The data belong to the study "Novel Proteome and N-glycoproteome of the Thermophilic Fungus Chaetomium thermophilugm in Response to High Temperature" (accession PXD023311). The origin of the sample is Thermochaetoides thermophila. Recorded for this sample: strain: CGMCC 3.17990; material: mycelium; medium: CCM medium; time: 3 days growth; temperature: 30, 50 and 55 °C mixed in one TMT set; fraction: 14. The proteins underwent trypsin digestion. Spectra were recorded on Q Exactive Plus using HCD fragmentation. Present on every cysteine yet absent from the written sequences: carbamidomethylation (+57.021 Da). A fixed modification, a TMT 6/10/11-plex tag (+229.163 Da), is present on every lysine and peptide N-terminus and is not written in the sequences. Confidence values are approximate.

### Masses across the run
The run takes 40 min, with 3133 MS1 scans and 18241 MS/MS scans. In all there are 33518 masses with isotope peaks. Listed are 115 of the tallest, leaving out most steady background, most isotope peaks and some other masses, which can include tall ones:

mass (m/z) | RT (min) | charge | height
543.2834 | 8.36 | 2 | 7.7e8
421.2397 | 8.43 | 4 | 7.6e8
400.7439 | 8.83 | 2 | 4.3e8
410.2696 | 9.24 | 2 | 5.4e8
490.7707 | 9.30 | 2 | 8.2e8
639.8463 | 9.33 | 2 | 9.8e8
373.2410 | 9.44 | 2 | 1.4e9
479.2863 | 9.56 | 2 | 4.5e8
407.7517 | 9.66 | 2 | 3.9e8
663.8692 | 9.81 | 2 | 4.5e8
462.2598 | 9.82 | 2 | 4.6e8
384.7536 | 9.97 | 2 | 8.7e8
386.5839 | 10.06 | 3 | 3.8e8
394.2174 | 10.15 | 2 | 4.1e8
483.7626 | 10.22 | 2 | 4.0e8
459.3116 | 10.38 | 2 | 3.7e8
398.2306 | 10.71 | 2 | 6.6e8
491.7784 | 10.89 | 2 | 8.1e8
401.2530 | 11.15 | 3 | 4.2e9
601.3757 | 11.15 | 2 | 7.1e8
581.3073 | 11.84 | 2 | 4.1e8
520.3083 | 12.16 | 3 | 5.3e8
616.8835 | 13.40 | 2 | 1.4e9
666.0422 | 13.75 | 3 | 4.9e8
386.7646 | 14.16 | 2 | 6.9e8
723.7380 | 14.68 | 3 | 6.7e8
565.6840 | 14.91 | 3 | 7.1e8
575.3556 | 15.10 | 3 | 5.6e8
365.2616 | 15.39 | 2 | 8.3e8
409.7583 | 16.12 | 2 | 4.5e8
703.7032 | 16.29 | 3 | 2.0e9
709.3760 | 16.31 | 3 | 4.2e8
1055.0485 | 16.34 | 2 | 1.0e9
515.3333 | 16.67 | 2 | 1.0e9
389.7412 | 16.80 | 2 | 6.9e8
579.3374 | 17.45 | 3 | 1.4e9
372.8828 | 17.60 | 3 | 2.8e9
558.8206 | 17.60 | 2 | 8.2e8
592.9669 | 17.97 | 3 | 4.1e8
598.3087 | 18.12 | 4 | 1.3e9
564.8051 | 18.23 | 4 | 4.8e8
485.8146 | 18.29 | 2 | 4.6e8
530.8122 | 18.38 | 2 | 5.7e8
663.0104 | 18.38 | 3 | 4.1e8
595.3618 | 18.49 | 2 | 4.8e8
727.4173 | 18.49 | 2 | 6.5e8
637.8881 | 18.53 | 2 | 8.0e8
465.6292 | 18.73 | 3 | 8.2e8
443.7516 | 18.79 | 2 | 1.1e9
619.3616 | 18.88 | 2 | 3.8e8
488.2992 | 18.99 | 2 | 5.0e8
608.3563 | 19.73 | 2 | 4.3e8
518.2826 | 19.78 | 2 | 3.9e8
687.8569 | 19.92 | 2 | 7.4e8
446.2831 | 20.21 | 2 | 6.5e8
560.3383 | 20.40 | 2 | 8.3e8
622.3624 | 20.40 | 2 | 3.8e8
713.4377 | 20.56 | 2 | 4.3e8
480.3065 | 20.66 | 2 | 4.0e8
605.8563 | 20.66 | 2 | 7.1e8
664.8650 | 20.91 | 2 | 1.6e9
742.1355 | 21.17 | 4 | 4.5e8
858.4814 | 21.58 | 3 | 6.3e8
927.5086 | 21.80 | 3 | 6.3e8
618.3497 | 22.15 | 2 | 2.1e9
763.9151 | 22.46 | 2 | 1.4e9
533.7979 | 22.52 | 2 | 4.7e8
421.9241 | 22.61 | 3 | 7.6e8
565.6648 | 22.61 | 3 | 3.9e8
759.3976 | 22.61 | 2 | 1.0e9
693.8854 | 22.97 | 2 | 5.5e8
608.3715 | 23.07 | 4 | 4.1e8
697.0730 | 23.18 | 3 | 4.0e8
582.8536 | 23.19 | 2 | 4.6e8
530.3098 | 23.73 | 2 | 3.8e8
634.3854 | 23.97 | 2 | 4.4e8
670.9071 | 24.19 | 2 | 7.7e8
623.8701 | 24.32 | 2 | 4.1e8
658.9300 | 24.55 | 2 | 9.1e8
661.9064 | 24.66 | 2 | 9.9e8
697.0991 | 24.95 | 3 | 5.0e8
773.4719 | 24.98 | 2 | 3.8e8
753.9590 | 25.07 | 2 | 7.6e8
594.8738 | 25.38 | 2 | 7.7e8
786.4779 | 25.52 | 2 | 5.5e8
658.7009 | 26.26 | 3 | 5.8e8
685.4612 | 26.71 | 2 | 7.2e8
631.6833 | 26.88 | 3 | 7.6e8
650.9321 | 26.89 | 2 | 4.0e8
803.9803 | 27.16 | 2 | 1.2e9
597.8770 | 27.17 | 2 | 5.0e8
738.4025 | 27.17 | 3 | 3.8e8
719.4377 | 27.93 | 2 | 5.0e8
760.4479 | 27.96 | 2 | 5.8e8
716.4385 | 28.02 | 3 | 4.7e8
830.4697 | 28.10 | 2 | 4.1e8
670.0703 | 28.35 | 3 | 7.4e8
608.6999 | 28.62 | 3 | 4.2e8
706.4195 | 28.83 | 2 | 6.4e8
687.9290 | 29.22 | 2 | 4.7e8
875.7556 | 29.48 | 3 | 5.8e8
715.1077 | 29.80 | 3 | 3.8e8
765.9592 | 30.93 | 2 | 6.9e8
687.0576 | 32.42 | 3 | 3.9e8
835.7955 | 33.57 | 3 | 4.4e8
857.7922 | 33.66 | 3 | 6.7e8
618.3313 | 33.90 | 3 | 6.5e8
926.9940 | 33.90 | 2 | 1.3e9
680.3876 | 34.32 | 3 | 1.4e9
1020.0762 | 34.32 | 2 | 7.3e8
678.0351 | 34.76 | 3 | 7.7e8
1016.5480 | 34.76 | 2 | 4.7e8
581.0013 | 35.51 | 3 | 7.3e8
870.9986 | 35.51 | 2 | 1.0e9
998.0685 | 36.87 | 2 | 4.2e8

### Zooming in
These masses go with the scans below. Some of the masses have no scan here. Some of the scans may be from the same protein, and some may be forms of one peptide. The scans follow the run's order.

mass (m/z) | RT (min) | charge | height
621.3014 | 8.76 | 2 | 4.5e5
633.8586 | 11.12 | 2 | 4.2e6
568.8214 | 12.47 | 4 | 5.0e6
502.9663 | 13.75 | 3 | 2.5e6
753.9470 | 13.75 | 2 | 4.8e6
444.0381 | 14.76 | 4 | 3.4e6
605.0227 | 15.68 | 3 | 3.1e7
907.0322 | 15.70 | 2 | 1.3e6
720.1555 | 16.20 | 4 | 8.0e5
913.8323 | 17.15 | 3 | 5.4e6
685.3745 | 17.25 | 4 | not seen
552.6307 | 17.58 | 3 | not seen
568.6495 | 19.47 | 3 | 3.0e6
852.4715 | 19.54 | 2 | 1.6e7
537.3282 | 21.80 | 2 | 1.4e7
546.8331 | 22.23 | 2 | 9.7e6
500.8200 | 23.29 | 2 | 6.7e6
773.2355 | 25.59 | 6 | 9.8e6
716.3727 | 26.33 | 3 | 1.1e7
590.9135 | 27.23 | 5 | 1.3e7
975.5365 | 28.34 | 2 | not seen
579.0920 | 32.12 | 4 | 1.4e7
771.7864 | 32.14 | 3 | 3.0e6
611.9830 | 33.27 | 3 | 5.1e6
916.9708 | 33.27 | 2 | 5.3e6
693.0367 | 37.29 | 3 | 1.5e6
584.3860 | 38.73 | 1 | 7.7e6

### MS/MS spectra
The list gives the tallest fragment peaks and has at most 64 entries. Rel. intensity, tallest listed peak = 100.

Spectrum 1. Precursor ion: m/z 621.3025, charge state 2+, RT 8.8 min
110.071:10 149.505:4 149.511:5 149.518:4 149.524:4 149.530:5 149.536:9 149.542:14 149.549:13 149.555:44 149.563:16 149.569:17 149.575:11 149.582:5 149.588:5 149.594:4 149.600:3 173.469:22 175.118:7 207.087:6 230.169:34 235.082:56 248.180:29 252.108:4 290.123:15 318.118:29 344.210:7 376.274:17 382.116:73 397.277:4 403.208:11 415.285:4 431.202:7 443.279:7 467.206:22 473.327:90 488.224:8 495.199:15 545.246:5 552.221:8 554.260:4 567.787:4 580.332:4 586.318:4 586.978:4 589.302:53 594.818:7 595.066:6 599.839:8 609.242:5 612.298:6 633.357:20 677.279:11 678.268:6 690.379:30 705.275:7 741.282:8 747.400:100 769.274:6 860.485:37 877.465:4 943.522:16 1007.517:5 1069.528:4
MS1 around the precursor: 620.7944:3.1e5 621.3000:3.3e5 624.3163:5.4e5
Sequence: unassigned

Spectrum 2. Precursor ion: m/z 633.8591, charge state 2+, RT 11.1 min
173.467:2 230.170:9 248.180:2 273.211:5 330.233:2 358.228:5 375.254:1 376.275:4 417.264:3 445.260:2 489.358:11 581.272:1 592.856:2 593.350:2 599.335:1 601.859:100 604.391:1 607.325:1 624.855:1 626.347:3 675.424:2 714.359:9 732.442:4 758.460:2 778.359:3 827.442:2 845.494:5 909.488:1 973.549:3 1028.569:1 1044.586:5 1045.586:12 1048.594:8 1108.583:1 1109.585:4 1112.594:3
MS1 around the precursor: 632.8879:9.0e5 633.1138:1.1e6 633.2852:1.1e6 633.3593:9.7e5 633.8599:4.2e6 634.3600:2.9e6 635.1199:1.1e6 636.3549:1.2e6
Sequence: QSM[Oxidation]ADLK
Probability correct: 99%
Source protein: Guanine nucleotide-binding protein subunit gamma (CTHT_0069370, G0SHB0, Chaetomium thermophilum)
Ion assignments:
ion	m/z
intact tag	230.170
a1	330.233
b1	358.228
y1	376.275
a2	417.264
b2	445.260
y2	489.358
b4-CH4SO	599.335
p-CH4SO^2	601.859
y3	604.391
p-H2O^2	624.855
y4	675.424
b5-CH4SO	714.359
y5-CH4SO	758.460
b5	778.359
b6-CH4SO	827.442
y6-CH4SO	845.494
y6	909.488

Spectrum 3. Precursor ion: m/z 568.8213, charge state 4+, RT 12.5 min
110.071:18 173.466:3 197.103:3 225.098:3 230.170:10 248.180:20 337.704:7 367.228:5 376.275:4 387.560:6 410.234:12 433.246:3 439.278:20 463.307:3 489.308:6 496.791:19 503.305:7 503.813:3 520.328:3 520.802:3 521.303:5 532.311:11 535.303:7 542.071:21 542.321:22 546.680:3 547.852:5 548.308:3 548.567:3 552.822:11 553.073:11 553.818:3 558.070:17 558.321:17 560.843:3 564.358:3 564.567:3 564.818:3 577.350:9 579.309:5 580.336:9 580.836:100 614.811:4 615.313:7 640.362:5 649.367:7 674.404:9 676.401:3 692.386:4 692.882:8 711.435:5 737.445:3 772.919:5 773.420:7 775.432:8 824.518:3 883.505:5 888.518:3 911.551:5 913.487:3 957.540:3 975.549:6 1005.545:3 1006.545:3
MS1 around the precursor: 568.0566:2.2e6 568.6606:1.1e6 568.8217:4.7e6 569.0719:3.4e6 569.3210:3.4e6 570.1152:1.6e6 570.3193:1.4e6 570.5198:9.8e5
Sequence: not identified

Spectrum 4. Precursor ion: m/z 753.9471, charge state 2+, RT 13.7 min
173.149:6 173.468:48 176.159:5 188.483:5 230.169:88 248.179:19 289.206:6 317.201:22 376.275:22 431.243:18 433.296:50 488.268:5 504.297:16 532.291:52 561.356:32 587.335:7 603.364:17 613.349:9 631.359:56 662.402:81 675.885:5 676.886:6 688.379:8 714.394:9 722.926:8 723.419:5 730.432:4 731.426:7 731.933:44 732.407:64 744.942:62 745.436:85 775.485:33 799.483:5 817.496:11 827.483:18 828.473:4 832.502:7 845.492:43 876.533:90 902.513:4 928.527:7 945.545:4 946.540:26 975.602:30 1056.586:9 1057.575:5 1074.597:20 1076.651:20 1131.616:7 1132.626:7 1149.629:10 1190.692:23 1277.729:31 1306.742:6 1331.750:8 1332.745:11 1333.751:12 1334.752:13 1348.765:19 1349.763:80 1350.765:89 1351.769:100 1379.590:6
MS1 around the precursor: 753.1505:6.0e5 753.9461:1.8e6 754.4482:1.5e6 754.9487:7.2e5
Sequence: SNTVTITQGK
Probability correct: 99%
Source protein: Pectinesterase (CTHT_0037600, G0S800, Chaetomium thermophilum)
Ion assignments:
ion	m/z
intact tag	230.169
a1	289.206
b1	317.201
y1	376.275
b2	431.243
y2	433.296
a3	504.297
b3	532.291
y3	561.356
y9-NH3^2	587.335
a4	603.364
b4-H2O	613.349
b4	631.359
y4	662.402
b5-H2O	714.394
b5	732.407
p-H2O^2	744.942
p-NH3^2	745.436
y5	775.485
a6	817.496
b6-H2O	827.483
b6	845.492
y6	876.533
b7-H2O	928.527
b7	946.540
y7	975.602
b8-H2O	1056.586
b8-NH3	1057.575
b8	1074.597
y8	1076.651
b9	1131.616
b9 13C	1132.626
y9	1190.692

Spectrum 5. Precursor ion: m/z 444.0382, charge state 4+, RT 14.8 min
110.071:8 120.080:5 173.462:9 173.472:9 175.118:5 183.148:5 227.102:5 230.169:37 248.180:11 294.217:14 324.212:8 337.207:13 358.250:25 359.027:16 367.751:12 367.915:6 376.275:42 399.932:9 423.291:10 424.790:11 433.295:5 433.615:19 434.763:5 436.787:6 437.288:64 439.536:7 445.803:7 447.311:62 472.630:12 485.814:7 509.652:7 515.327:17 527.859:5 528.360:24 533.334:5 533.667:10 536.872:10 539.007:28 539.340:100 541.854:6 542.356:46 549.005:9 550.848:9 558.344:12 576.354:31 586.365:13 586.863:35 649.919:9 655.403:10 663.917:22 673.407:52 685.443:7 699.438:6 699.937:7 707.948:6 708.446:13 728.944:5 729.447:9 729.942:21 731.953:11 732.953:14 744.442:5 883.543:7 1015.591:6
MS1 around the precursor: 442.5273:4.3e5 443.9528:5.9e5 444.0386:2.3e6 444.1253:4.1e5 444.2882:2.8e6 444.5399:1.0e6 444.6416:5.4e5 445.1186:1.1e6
Sequence: KFRPLPEAK
Probability correct: 99%
Source protein: OPA3-like protein (CTHT_0054020, G0SBL6, Chaetomium thermophilum)
Ion assignments:
ion	m/z
imm(F)	120.080
int. PE	227.102
intact tag	230.169
b1^2	294.217
y4^2	337.207
b2^2	367.751
y1	376.275
b6^3	399.932
b3-NH3^2	437.288
p-H2O^4	439.536
b3^2	445.803
y2	447.311
b4-NH3^2	485.814
b5-NH3^2	542.356
y3-H2O	558.344
y3	576.354
y4-H2O	655.403
b7^2	663.917
y4	673.407
b8^2	699.438
b8^2 13C	699.937
y6	883.543

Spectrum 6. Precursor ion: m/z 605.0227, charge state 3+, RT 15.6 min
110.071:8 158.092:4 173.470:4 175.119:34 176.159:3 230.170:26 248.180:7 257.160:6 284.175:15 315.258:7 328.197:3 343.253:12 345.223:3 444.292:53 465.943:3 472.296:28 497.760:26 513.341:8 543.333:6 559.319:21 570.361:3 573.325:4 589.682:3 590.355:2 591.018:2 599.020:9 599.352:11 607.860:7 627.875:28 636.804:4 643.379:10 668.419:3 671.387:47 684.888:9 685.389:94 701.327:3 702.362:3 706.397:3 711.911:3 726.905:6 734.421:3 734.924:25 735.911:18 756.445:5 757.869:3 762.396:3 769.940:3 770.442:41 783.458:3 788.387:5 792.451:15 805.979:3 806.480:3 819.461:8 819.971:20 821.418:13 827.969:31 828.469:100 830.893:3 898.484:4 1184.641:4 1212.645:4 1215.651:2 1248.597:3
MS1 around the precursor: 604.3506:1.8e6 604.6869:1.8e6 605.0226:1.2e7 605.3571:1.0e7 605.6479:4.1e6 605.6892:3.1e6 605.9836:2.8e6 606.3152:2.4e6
Sequence: LEPVKNDDVAVR
Probability correct: 99%
Source protein: Methylenetetrahydrofolate reductase-like protein (CTHT_0033700, G0S5U9, Chaetomium thermophilum)
Ion assignments:
ion	m/z
y1-NH3	158.092
y1	175.119
intact tag	230.170
y2-NH3	257.160
a1	315.258
y3-NH3	328.197
b1	343.253
y3	345.223
y4	444.292
b2	472.296
b5^2	513.341
y5	559.319
b6^2	570.361
y8^2	573.325
p-H2O^3	599.020
p-NH3^3	599.352
b7^2	627.875
b4	668.419
y10^2	671.387
b8^2	685.389
int. KNDD	702.362
y11-H2O^2	726.905
b9^2	734.924
y11^2	735.911
b10^2	770.442
int. PVKND	783.458
y7	788.387
b11^2	819.971
int. PVKNDD	898.484

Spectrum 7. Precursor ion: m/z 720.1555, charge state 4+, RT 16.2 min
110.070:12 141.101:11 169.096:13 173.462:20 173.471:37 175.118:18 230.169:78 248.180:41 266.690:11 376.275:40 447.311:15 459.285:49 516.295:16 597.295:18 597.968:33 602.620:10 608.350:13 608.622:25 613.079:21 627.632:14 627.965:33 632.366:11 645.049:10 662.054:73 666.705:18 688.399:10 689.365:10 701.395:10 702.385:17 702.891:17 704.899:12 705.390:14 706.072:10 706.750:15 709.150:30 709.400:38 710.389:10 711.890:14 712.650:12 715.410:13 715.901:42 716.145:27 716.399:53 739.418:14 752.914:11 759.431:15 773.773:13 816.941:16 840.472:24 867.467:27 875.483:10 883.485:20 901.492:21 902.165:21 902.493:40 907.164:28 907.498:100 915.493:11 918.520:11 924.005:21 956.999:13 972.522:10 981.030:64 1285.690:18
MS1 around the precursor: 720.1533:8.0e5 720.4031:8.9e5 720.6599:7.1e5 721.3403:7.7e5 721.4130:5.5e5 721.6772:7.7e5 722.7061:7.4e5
Sequence: MQAKPNSSTTQTLIQEEKR
Probability correct: 99%
Source protein: Sm protein B (CTHT_0072980, G0SHQ3, Chaetomium thermophilum)
Ion assignments:
ion	m/z
y1	175.118
intact tag	230.169
y2^2	266.690
b4^2	459.285
b7^2	608.350
b9^2	702.385
b9^2 13C	702.891
p-NH3^4	715.901
b10^2	752.914
b11^2	816.941
b12^2	867.467
y13^2	875.483
y5-NH3	901.492
b13-NH3^2	915.493
y5	918.520
b13^2	924.005
y15-NH3^2	972.522
y15^2	981.030
b8-NH3	1285.690

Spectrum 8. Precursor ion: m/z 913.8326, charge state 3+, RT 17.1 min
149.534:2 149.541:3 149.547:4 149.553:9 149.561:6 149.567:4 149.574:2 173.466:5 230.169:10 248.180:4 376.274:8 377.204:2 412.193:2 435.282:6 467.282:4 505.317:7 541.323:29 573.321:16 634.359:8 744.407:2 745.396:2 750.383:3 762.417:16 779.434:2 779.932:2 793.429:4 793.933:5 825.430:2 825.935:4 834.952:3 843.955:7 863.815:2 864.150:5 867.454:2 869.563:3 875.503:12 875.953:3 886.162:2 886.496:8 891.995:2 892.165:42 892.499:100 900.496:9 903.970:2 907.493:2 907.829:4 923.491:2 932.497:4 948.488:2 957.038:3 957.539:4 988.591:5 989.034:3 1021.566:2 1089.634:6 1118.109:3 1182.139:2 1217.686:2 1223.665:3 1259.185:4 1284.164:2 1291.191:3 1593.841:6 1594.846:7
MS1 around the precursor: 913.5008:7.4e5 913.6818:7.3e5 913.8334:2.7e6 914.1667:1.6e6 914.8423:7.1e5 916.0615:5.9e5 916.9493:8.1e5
Sequence: M[Oxidation]QAKPN[Deamidated]SSTTQTLIQEEK with an M+1 precursor
Probability correct: 90%
Source protein: Sm protein B (CTHT_0072980, G0SHQ3, Chaetomium thermophilum)
Ion assignments:
ion	m/z
intact tag	230.169
y1	376.274
b1	377.204
b4^2	467.282
y2	505.317
b6^2	573.321
y3	634.359
y4-H2O	744.407
y4-NH3	745.396
y4	762.417
b11^2	825.430
b11^2 13C	825.935
b4-CH4SO	869.563
y5	875.503
b12^2	875.953
p-CH4SO^3	892.165
p-CH4SO^3 13C	892.499
p-H2O^3	907.493
p-NH3^3	907.829
b13-H2O^2	923.491
b13^2	932.497
y6	988.591
b14^2	989.034
y7	1089.634
y8	1217.686
y12	1593.841
y12 13C	1594.846

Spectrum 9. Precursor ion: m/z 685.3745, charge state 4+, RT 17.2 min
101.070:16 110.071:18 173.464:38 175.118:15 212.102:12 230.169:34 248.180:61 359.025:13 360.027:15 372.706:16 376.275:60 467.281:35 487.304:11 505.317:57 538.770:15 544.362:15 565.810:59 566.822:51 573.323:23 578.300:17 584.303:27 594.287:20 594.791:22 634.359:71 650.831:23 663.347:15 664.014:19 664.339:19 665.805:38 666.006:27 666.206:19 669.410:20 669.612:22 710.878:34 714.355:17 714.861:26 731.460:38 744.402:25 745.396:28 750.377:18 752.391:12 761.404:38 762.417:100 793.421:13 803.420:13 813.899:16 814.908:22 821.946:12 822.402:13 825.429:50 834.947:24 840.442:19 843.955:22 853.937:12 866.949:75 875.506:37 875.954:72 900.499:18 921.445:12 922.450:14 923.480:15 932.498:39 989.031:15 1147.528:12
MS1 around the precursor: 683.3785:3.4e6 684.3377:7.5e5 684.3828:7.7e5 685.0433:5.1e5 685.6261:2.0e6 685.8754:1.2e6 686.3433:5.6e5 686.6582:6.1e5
Sequence: M[Oxidation]QAKPN[Deamidated]SSTTQTLIQEEK
Probability correct: 95%
Source protein: Sm protein B (CTHT_0072980, G0SHQ3, Chaetomium thermophilum)
Ion assignments:
ion	m/z
imm(Q)	101.070
intact tag	230.169
y4-H2O^2	372.706
y1	376.275
b4^2	467.281
y2-H2O	487.304
y2	505.317
b6^2	573.323
y3	634.359
b9^2	710.878
y4-H2O	744.402
y4-NH3	745.396
b10-H2O^2	752.391
b10^2	761.404
y4	762.417
b11^2	825.429
b12-H2O^2	866.949
y5	875.506
b12^2	875.954
b13-H2O^2	923.480
b13^2	932.498
b14^2	989.031

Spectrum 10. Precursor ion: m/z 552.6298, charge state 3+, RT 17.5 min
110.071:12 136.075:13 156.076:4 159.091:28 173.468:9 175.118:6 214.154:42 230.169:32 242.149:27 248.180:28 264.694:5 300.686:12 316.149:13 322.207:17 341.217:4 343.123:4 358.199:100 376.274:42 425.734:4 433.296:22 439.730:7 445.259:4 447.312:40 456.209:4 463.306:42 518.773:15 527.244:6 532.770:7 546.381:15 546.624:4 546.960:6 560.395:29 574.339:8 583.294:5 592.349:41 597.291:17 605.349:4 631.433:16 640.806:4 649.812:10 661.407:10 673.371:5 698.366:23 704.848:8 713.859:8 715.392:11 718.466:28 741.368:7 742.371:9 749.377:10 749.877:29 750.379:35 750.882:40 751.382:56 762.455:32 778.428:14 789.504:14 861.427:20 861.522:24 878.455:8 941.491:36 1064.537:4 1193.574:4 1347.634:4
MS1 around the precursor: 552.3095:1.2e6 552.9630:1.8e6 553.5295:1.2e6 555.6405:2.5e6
Sequence: VRDDYWESK
Probability correct: 99%
Source protein: Nuclear localization protein (CTHT_0060030, G0SEX4, Chaetomium thermophilum)
Ion assignments:
ion	m/z
imm(Y)	136.075
imm(W)	159.091
intact tag	230.169
b3^2	300.686
b4^2	358.199
y1	376.274
b5^2	439.730
y2	463.306
b6^2	532.770
p-H2O^3	546.624
p-H2O^3 13C	546.960
y3-H2O	574.339
y3	592.349
b7^2	597.291
b8^2	640.806
b4-NH3	698.366
b4	715.392
y4	778.428
b5-NH3	861.427
b5	878.455
y5	941.491
b6	1064.537
b7	1193.574

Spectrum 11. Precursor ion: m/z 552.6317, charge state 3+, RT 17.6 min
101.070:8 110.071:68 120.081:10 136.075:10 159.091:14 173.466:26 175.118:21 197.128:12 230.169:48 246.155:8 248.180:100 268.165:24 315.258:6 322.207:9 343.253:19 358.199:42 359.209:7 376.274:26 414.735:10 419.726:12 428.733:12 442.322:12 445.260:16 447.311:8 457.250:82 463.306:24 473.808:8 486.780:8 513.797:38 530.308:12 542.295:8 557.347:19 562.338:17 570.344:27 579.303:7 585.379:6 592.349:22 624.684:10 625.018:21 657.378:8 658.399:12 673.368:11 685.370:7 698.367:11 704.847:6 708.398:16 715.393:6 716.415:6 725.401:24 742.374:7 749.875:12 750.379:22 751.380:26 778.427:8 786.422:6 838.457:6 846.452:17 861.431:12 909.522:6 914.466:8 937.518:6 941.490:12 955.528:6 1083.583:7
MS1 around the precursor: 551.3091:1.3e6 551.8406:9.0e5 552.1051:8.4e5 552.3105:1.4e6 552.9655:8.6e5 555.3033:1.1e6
The same precursor as scan 10 and at about the same time. Recurring here: that scan's b4, b4^2, y1, y2, y3, y4 and y5.
Sequence: VRDDYWESK
Probability correct: 99%
Source protein: Nuclear localization protein (CTHT_0060030, G0SEX4, Chaetomium thermophilum)
Ion assignments:
ion	m/z
imm(Y)	136.075
imm(W)	159.091
intact tag	230.169
b4^2	358.199
y1	376.274
y2	463.306
y3	592.349
b4-NH3	698.367
b4	715.393
y4	778.427
b5-NH3	861.431
y5	941.490

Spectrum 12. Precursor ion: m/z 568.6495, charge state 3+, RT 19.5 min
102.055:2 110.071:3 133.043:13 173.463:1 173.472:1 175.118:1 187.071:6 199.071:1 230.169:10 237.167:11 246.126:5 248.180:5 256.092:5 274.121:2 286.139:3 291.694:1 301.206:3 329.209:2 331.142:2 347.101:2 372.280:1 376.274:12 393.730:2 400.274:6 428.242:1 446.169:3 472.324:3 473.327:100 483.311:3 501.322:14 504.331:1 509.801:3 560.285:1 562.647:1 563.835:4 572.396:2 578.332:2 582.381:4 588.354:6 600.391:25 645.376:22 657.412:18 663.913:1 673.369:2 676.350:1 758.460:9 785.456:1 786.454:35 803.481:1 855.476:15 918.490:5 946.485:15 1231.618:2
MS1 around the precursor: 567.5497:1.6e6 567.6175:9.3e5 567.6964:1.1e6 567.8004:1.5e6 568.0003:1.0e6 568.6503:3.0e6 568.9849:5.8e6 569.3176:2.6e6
Sequence: AVTVGECLGDPK
Probability correct: 99%
Source protein: Deacetylase-like protein (CTHT_0024250, G0S5B8, Chaetomium thermophilum)
Ion assignments:
ion	m/z
imm(E)	102.055
imm(C(cam))	133.043
int. GE	187.071
intact tag	230.169
y2^2	237.167
int. CL-CO	246.126
int. CL	274.121
int. VGE	286.139
b1	301.206
int. CLG	331.142
int. GEC	347.101
a2	372.280
y1	376.274
b2	400.274
int. VGEC	446.169
y2	473.327
b3-H2O	483.311
b3	501.322
p-H2O^3	562.647
a4	572.396
b4-H2O	582.381
y3	588.354
b4	600.391
y4	645.376
b5	657.412
y5	758.460
b6	786.454
y6	918.490
b7	946.485
b10	1231.618

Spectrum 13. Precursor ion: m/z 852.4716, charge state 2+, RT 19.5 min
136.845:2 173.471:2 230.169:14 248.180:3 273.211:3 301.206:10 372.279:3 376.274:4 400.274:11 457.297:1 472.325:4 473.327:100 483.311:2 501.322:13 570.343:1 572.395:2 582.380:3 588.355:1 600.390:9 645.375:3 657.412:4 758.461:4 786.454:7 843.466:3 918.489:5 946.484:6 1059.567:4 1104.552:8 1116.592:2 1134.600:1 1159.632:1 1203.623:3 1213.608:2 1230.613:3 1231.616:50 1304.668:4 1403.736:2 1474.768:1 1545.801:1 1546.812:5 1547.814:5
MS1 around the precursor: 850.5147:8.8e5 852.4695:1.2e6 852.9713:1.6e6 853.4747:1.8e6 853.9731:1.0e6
Same neutral mass as scan 12, at another charge and at about the same time. Shared peaks include scan 12's b7, b10, y1, y2, y3, y4, y5 and y6.
Sequence: AVTVGECLGDPK
Probability correct: 99%
Source protein: Deacetylase-like protein (CTHT_0024250, G0S5B8, Chaetomium thermophilum)
Ion assignments:
ion	m/z
intact tag	230.169
a1	273.211
b1	301.206
a2	372.279
y1	376.274
b2	400.274
y2	473.327
b3-H2O	483.311
b3	501.322
y3-H2O	570.343
a4	572.395
b4-H2O	582.380
y3	588.355
b4	600.390
y4	645.375
b5	657.412
y5	758.461
b6	786.454
p-H2O^2	843.466
y6	918.489
b7	946.484
b8	1059.567
y8	1104.552
b9	1116.592
y9	1203.623
b10-H2O	1213.608
b10	1231.616
y10	1304.668
y11	1403.736

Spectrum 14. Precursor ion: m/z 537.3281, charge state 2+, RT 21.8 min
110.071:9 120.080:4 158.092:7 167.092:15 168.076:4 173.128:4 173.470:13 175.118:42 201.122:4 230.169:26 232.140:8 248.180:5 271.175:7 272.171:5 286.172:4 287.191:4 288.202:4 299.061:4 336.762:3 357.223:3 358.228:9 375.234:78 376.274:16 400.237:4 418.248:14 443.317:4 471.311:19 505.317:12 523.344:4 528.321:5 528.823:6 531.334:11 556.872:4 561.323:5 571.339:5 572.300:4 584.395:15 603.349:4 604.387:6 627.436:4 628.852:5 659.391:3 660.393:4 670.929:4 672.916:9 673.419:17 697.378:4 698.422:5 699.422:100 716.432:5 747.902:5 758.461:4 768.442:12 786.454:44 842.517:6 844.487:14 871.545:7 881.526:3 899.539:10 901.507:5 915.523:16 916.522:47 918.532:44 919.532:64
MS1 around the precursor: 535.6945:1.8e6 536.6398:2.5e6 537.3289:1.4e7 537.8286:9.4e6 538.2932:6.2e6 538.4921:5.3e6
Sequence: GALLDSIR
Probability correct: 99%
Source protein: Putative wiskott-aldrich syndrome protein (CTHT_0012580, G0S173, Chaetomium thermophilum)
Ion assignments:
ion	m/z
y1-NH3	158.092
int. SI-CO	173.128
y1	175.118
int. SI	201.122
intact tag	230.169
y2-NH3	271.175
b1	287.191
y2	288.202
y3-H2O	357.223
b2	358.228
y3	375.234
a3	443.317
b3	471.311
p-H2O^2	528.321
p-H2O^2 13C	528.823
b4	584.395
y5	603.349
y6-H2O	698.422
b5	699.422
y6	716.432
a6	758.461
b6-H2O	768.442
b6	786.454
a7	871.545
b7-H2O	881.526
b7	899.539

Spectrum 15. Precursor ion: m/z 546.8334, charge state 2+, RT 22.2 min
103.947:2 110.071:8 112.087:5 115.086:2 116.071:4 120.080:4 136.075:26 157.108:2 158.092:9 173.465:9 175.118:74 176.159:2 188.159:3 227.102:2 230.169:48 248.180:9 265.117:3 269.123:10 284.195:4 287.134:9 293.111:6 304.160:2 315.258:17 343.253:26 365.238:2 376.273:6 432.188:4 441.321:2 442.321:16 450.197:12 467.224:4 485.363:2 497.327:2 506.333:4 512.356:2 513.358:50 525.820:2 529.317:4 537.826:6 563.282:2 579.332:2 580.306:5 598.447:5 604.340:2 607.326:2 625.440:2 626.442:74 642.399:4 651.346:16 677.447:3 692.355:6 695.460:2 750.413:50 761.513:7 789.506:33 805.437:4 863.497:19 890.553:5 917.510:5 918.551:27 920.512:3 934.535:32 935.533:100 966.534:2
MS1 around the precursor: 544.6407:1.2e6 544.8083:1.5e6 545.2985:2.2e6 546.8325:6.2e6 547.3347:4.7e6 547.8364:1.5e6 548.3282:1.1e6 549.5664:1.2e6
Sequence: IVALYER
Probability correct: 99%
Source protein: Pre-mRNA-processing factor 39 (CTHT_0054140, G0SBM8, Chaetomium thermophilum)
Ion assignments:
ion	m/z
imm(R-NH3)	112.087
imm(Y)	136.075
y1-H2O	157.108
y1-NH3	158.092
y1	175.118
intact tag	230.169
int. YE-CO	265.117
int. VAL	284.195
y2-NH3	287.134
int. YE	293.111
y2	304.160
a1	315.258
b1	343.253
b2	442.321
y3-NH3	450.197
y3	467.224
a3	485.363
b3	513.358
p-H2O^2	537.826
y4-NH3	563.282
y4	580.306
a4	598.447
b4	626.442
y5	651.346
y6	750.413
a5	761.513
b5	789.506
a6	890.553
b6	918.551

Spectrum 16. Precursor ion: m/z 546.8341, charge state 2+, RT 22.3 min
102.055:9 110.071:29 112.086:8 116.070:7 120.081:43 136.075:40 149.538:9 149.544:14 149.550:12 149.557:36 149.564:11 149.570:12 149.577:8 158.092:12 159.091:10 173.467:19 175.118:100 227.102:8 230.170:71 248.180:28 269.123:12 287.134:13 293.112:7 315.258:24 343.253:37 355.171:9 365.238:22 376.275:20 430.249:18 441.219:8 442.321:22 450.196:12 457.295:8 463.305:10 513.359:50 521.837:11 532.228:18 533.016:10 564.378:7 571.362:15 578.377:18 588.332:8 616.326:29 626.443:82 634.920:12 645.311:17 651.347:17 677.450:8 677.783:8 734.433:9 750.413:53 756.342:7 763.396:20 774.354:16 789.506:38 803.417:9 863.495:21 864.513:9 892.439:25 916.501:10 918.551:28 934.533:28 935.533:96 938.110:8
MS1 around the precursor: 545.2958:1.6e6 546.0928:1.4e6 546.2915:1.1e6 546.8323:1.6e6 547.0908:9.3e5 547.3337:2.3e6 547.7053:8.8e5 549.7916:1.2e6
The same precursor as scan 15 and at about the same time. The peaks in common include that scan's b2, b3, b4, b5, b6, y1, y5 and y6.
Sequence: IVALYER
Probability correct: 99%
Source protein: Pre-mRNA-processing factor 39 (CTHT_0054140, G0SBM8, Chaetomium thermophilum)
Ion assignments:
ion	m/z
imm(E)	102.055
imm(R-NH3)	112.086
imm(Y)	136.075
y1-NH3	158.092
y1	175.118
intact tag	230.170
y2-NH3	287.134
a1	315.258
b1	343.253
b2	442.321
y3-NH3	450.196
b3	513.359
b4	626.443
y5	651.347
y6	750.413
b5	789.506
b6	918.551

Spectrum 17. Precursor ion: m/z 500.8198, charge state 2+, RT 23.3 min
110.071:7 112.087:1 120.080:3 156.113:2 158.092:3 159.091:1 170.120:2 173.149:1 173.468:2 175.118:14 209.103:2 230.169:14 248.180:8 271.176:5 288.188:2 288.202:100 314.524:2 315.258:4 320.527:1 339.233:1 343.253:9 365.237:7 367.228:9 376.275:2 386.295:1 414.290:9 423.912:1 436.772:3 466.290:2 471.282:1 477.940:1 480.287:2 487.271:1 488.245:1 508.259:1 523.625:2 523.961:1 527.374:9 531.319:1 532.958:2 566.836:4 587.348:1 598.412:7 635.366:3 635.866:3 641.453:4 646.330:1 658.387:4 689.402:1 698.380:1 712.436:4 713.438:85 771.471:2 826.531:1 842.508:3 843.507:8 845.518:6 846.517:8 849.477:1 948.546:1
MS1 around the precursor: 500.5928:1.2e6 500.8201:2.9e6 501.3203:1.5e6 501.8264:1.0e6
Sequence: LALADIR
Probability correct: 80%
Source protein: ESCRT-II complex subunit VPS25 (CTHT_0043710, G0S8W9, Chaetomium thermophilum), if the peptide is right
Ion assignments:
ion	m/z
imm(R-NH3)	112.087
y1-NH3	158.092
y1	175.118
intact tag	230.169
y2-NH3	271.176
y2	288.202
a1	315.258
b1	343.253
a2	386.295
b2	414.290
b3	527.374
y5	587.348
b4	598.412
y6	658.387
b5	713.438

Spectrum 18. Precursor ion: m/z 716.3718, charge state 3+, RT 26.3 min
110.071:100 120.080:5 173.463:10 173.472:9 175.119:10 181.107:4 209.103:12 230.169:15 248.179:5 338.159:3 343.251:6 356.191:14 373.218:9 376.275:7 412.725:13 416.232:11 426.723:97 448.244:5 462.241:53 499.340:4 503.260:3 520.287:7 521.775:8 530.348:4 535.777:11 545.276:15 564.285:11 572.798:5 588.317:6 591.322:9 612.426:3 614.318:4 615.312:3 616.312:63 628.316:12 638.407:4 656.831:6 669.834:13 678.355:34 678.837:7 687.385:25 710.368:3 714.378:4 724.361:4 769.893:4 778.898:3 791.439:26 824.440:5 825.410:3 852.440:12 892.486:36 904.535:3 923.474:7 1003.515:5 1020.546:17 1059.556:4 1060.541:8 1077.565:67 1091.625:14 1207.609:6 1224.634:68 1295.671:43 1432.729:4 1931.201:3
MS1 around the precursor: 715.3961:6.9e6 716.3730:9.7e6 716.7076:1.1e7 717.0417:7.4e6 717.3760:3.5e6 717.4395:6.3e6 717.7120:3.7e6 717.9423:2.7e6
Sequence: ADEAVHAFGQTISAFPTR
Probability correct: 99%
Source protein: Nuclease-like protein (CTHT_0061690, G0SFD8, Chaetomium thermophilum)
Ion assignments:
ion	m/z
imm(H)	110.071
imm(F)	120.080
y1	175.119
int. HA-CO	181.107
int. HA	209.103
intact tag	230.169
y3-NH3	356.191
y3	373.218
b2	416.232
b6^2	426.723
b7^2	462.241
y4-NH3	503.260
y4	520.287
b8^2	535.777
b3	545.276
b9^2	564.285
a4	588.317
y5	591.322
b4	616.312
b10^2	628.316
b11-H2O^2	669.834
y6	678.355
b11^2	678.837
p-H2O^3	710.368
b13-H2O^2	769.893
b13^2	778.898
y7	791.439
a6	824.440
b6	852.440
y8	892.486
b7	923.474
y9-NH3	1003.515
y9	1020.546
y10-H2O	1059.556
y10-NH3	1060.541
y10	1077.565
y11-NH3	1207.609
y11	1224.634
y12	1295.671
y13	1432.729

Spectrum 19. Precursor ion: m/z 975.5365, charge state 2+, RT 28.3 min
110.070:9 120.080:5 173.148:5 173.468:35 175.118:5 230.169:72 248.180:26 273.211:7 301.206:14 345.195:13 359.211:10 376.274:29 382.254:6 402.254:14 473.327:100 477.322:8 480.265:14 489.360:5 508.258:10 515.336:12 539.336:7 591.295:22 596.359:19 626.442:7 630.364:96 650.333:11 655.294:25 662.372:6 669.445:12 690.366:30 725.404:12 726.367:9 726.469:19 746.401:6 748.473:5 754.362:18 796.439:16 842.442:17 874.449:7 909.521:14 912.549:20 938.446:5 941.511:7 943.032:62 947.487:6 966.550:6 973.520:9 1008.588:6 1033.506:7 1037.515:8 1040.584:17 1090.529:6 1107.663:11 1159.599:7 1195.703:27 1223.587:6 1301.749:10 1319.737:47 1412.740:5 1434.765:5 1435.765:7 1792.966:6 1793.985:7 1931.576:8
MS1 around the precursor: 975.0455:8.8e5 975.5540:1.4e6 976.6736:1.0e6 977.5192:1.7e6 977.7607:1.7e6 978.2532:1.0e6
Sequence: DYM[Oxidation]VPSVWGPVPK with an M+1 precursor
Probability correct: 99%
Source protein: Guanine nucleotide-binding protein subunit gamma (CTHT_0069370, G0SHB0, Chaetomium thermophilum)
Ion assignments:
ion	m/z
intact tag	230.169
b1	345.195
y1	376.274
y2	473.327
a2	480.265
b2	508.258
b3-CH4SO	591.295
b3	655.294
y4	669.445
b4-CH4SO	690.366
a4	726.367
y5	726.469
b4	754.362
b6-CH4SO	874.449
y6	912.549
b6	938.446
p-CH4SO^2	943.032
b7-CH4SO	973.520
b7	1037.515
b8-CH4SO	1159.599
y9	1195.703
b8	1223.587
b11-CH4SO	1412.740

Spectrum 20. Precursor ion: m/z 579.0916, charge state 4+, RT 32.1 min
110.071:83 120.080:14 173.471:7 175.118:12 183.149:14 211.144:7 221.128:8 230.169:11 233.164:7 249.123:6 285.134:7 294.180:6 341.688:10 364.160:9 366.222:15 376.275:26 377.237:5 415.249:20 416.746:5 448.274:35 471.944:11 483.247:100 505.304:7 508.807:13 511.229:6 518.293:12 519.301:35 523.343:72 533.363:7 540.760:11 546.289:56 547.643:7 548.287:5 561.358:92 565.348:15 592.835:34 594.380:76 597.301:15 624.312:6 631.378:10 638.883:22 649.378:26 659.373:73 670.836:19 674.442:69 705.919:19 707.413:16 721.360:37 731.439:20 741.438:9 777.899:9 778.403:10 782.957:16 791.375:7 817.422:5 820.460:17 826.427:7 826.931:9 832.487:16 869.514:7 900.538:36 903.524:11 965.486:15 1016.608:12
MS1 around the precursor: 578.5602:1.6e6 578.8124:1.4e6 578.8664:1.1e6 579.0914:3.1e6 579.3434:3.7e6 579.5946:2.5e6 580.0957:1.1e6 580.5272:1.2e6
Sequence: FAIIPEHFILATHAFK
Probability correct: 99%
Source protein: Acyl-coenzyme A diphosphatase SCS3 (SCS3, G0S3N1, Chaetomium thermophilum)
Ion assignments:
ion	m/z
imm(H)	110.071
imm(F)	120.080
int. IP-CO	183.149
int. IP	211.144
intact tag	230.169
int. HF	285.134
int. PEH	364.160
y4^2	366.222
y1	376.275
b1	377.237
y5^2	416.746
b2	448.274
y10^3	471.944
y7^2	508.807
int. PEHF	511.229
b7^2	519.301
y2	523.343
a3	533.363
b3	561.358
y8^2	565.348
b8^2	592.835
y3	594.380
int. PEHFI	624.312
y9^2	638.883
b9^2	649.378
b4	674.442
b10^2	705.919
y10^2	707.413
y4	731.439
b11^2	741.438
b12-H2O^2	782.957
y12^2	820.460
y5	832.487
b6	900.538
y6	903.524
y7	1016.608

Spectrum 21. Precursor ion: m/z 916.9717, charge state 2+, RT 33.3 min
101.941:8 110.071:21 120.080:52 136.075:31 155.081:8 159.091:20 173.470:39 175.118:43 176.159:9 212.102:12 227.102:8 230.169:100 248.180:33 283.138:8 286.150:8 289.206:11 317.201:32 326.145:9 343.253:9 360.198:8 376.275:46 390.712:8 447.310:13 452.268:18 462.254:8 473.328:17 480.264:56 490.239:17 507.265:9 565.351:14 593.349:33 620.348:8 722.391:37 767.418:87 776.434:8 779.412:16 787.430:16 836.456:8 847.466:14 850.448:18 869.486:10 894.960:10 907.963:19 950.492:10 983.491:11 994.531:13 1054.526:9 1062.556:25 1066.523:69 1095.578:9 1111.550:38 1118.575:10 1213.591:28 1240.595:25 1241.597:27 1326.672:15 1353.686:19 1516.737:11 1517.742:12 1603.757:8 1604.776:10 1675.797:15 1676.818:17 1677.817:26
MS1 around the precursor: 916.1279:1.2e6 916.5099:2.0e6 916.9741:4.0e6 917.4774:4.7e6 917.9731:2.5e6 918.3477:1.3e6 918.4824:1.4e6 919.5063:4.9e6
Sequence: SYIEGATDFIFGQR
Probability correct: 99%
Source protein: Pectinesterase (CTHT_0037600, G0S800, Chaetomium thermophilum)
Ion assignments:
ion	m/z
imm(F)	120.080
imm(Y)	136.075
y1	175.118
intact tag	230.169
y2-NH3	286.150
a1	289.206
b1	317.201
y3	360.198
a2	452.268
b2-H2O	462.254
b2	480.264
y4-NH3	490.239
y4	507.265
a3	565.351
b3	593.349
y5	620.348
b4	722.391
y6	767.418
b5	779.412
b6	850.448
p-H2O^2	907.963
y8	983.491
y9	1054.526
b8	1066.523
y10	1111.550
b9	1213.591
y11	1240.595
y11 13C	1241.597
b10	1326.672
y12	1353.686
y13	1516.737
y13 13C	1517.742

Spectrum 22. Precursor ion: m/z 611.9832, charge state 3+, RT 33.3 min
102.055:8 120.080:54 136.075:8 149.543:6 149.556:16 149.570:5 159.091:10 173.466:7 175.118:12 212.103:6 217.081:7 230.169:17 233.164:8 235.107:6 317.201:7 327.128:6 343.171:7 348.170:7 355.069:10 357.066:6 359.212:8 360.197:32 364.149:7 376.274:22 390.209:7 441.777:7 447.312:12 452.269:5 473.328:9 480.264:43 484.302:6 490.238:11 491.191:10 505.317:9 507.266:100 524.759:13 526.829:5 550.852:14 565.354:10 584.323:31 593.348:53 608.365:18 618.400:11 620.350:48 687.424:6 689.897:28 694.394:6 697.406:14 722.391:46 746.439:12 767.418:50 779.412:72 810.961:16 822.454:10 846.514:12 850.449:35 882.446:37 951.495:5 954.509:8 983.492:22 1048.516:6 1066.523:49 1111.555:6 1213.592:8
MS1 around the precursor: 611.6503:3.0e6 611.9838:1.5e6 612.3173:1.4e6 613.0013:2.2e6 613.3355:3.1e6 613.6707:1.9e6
Sequence: SYIEGATDFIFGQR with an M+1 precursor
Probability correct: 99%
Source protein: Pectinesterase (CTHT_0037600, G0S800, Chaetomium thermophilum)
Ion assignments:
ion	m/z
imm(E)	102.055
imm(F)	120.080
imm(Y)	136.075
y1	175.118
int. TD	217.081
intact tag	230.169
b1	317.201
y3-NH3	343.171
y3	360.197
int. TDF	364.149
a2	452.269
b2	480.264
y4-NH3	490.238
y4	507.266
a3	565.354
b3	593.348
y5	620.350
a4	694.394
b4	722.391
y6	767.418
b5	779.412
a6	822.454
b6	850.449
y7	882.446
b7	951.495
y8	983.492
b8-H2O	1048.516
b8	1066.523
y10	1111.555
b9	1213.592

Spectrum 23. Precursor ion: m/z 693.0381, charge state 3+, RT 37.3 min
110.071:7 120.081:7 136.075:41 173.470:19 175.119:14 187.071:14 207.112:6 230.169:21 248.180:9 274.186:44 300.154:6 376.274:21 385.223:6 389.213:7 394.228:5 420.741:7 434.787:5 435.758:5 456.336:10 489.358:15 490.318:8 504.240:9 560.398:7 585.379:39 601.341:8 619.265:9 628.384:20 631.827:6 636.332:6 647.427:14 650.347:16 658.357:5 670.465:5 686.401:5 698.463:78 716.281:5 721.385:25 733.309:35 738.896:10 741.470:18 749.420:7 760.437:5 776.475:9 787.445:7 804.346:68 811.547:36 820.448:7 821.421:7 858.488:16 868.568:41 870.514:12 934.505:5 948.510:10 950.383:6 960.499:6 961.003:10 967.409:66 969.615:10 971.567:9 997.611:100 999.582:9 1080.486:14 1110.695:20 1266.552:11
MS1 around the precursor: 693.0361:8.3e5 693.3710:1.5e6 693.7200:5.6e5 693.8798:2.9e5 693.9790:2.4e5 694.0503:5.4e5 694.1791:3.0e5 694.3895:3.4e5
Sequence: LLELLGELYANDDDVR
Probability correct: 99%
Source protein: RNA helicase (CTHT_0009560, G0S0C8, Chaetomium thermophilum)
Ion assignments:
ion	m/z
imm(Y)	136.075
y1	175.119
int. GE	187.071
intact tag	230.169
y2	274.186
int. LGE	300.154
y3	389.213
b2	456.336
y4	504.240
b3	585.379
y5	619.265
a4	670.465
b4	698.463
y6-NH3	716.281
y6	733.309
y7	804.346
b5	811.547
b6	868.568
y8-NH3	950.383
y8	967.409
a7	969.615
b7	997.611
y9	1080.486
b8	1110.695
y11	1266.552
Probably mixed in: TQLNTALSNMESALK/3 at m/z 693.72, with y1 376.274, y2 489.358, y3 560.398, y4 647.427, b4 686.401, b5 787.445, b6 858.488, b7 971.567

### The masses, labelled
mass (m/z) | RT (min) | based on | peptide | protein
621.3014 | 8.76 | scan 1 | unknown | -
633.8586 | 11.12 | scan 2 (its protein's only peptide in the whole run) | QSM[Oxidation]ADLK | Guanine nucleotide-binding protein subunit gamma (G0SHB0) (rests on one peptide)
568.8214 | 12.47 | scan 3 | unknown | -
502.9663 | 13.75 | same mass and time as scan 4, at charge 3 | SNTVTITQGK | Pectinesterase (G0S800)
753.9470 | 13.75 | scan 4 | SNTVTITQGK | Pectinesterase (G0S800)
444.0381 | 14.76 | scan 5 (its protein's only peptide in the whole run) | KFRPLPEAK | OPA3-like protein (G0SBL6) (rests on one peptide)
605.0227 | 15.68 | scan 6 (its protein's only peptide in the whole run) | LEPVKNDDVAVR | Methylenetetrahydrofolate reductase-like protein (G0S5U9) (rests on one peptide)
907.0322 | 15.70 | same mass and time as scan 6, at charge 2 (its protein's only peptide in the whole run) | LEPVKNDDVAVR | Methylenetetrahydrofolate reductase-like protein (G0S5U9) (rests on one peptide)
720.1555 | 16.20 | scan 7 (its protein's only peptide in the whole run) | MQAKPNSSTTQTLIQEEKR | Sm protein B (G0SHQ3) (rests on one peptide)
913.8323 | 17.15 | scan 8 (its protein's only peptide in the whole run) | M[Oxidation]QAKPN[Deamidated]SSTTQTLIQEEK with an M+1 precursor | Sm protein B (G0SHQ3) (rests on one peptide)
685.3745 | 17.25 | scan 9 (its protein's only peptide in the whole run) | M[Oxidation]QAKPN[Deamidated]SSTTQTLIQEEK | Sm protein B (G0SHQ3) (rests on one peptide)
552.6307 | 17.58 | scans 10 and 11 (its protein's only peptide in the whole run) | VRDDYWESK | Nuclear localization protein (G0SEX4) (rests on one peptide)
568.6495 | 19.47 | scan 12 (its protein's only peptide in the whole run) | AVTVGECLGDPK | Deacetylase-like protein (G0S5B8) (rests on one peptide)
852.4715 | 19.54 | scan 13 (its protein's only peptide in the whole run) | AVTVGECLGDPK | Deacetylase-like protein (G0S5B8) (rests on one peptide)
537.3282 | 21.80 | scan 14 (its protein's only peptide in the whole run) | GALLDSIR | Putative wiskott-aldrich syndrome protein (G0S173) (rests on one peptide)
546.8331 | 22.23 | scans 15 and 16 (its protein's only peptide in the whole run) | IVALYER | Pre-mRNA-processing factor 39 (G0SBM8) (rests on one peptide)
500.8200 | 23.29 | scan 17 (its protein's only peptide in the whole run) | LALADIR (uncertain) | ESCRT-II complex subunit VPS25 (G0S8W9), if the peptide is right (rests on one peptide)
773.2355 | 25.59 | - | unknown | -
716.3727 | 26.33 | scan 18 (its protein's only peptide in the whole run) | ADEAVHAFGQTISAFPTR | Nuclease-like protein (G0SFD8) (rests on one peptide)
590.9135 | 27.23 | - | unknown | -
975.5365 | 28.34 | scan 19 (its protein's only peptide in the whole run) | DYM[Oxidation]VPSVWGPVPK with an M+1 precursor | Guanine nucleotide-binding protein subunit gamma (G0SHB0) (rests on one peptide)
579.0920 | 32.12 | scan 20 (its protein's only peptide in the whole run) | FAIIPEHFILATHAFK | SCS3 (rests on one peptide)
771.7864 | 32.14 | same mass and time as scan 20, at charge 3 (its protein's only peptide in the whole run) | FAIIPEHFILATHAFK | SCS3 (rests on one peptide)
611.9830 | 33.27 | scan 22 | SYIEGATDFIFGQR with an M+1 precursor | Pectinesterase (G0S800)
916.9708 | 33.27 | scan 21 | SYIEGATDFIFGQR | Pectinesterase (G0S800)
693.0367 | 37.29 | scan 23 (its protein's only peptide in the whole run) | LLELLGELYANDDDVR | RNA helicase (G0S0C8) (rests on one peptide)
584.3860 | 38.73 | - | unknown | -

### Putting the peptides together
- Scans 2 and 19: 2 peptides of Guanine nucleotide-binding protein subunit gamma (CTHT_0069370, G0SHB0, Chaetomium thermophilum). These scans cover residues 121-127 and 165-177 of its 194 residues.
- Scans 4, 21 and 22: 2 peptides of Pectinesterase (CTHT_0037600, G0S800, Chaetomium thermophilum). These scans cover residues 97-106 and 180-193 of its 335 residues.
- Scans 7, 8 and 9: 2 peptides of Sm protein B (CTHT_0072980, G0SHQ3, Chaetomium thermophilum). These scans cover residues 56-74 of its 211 residues.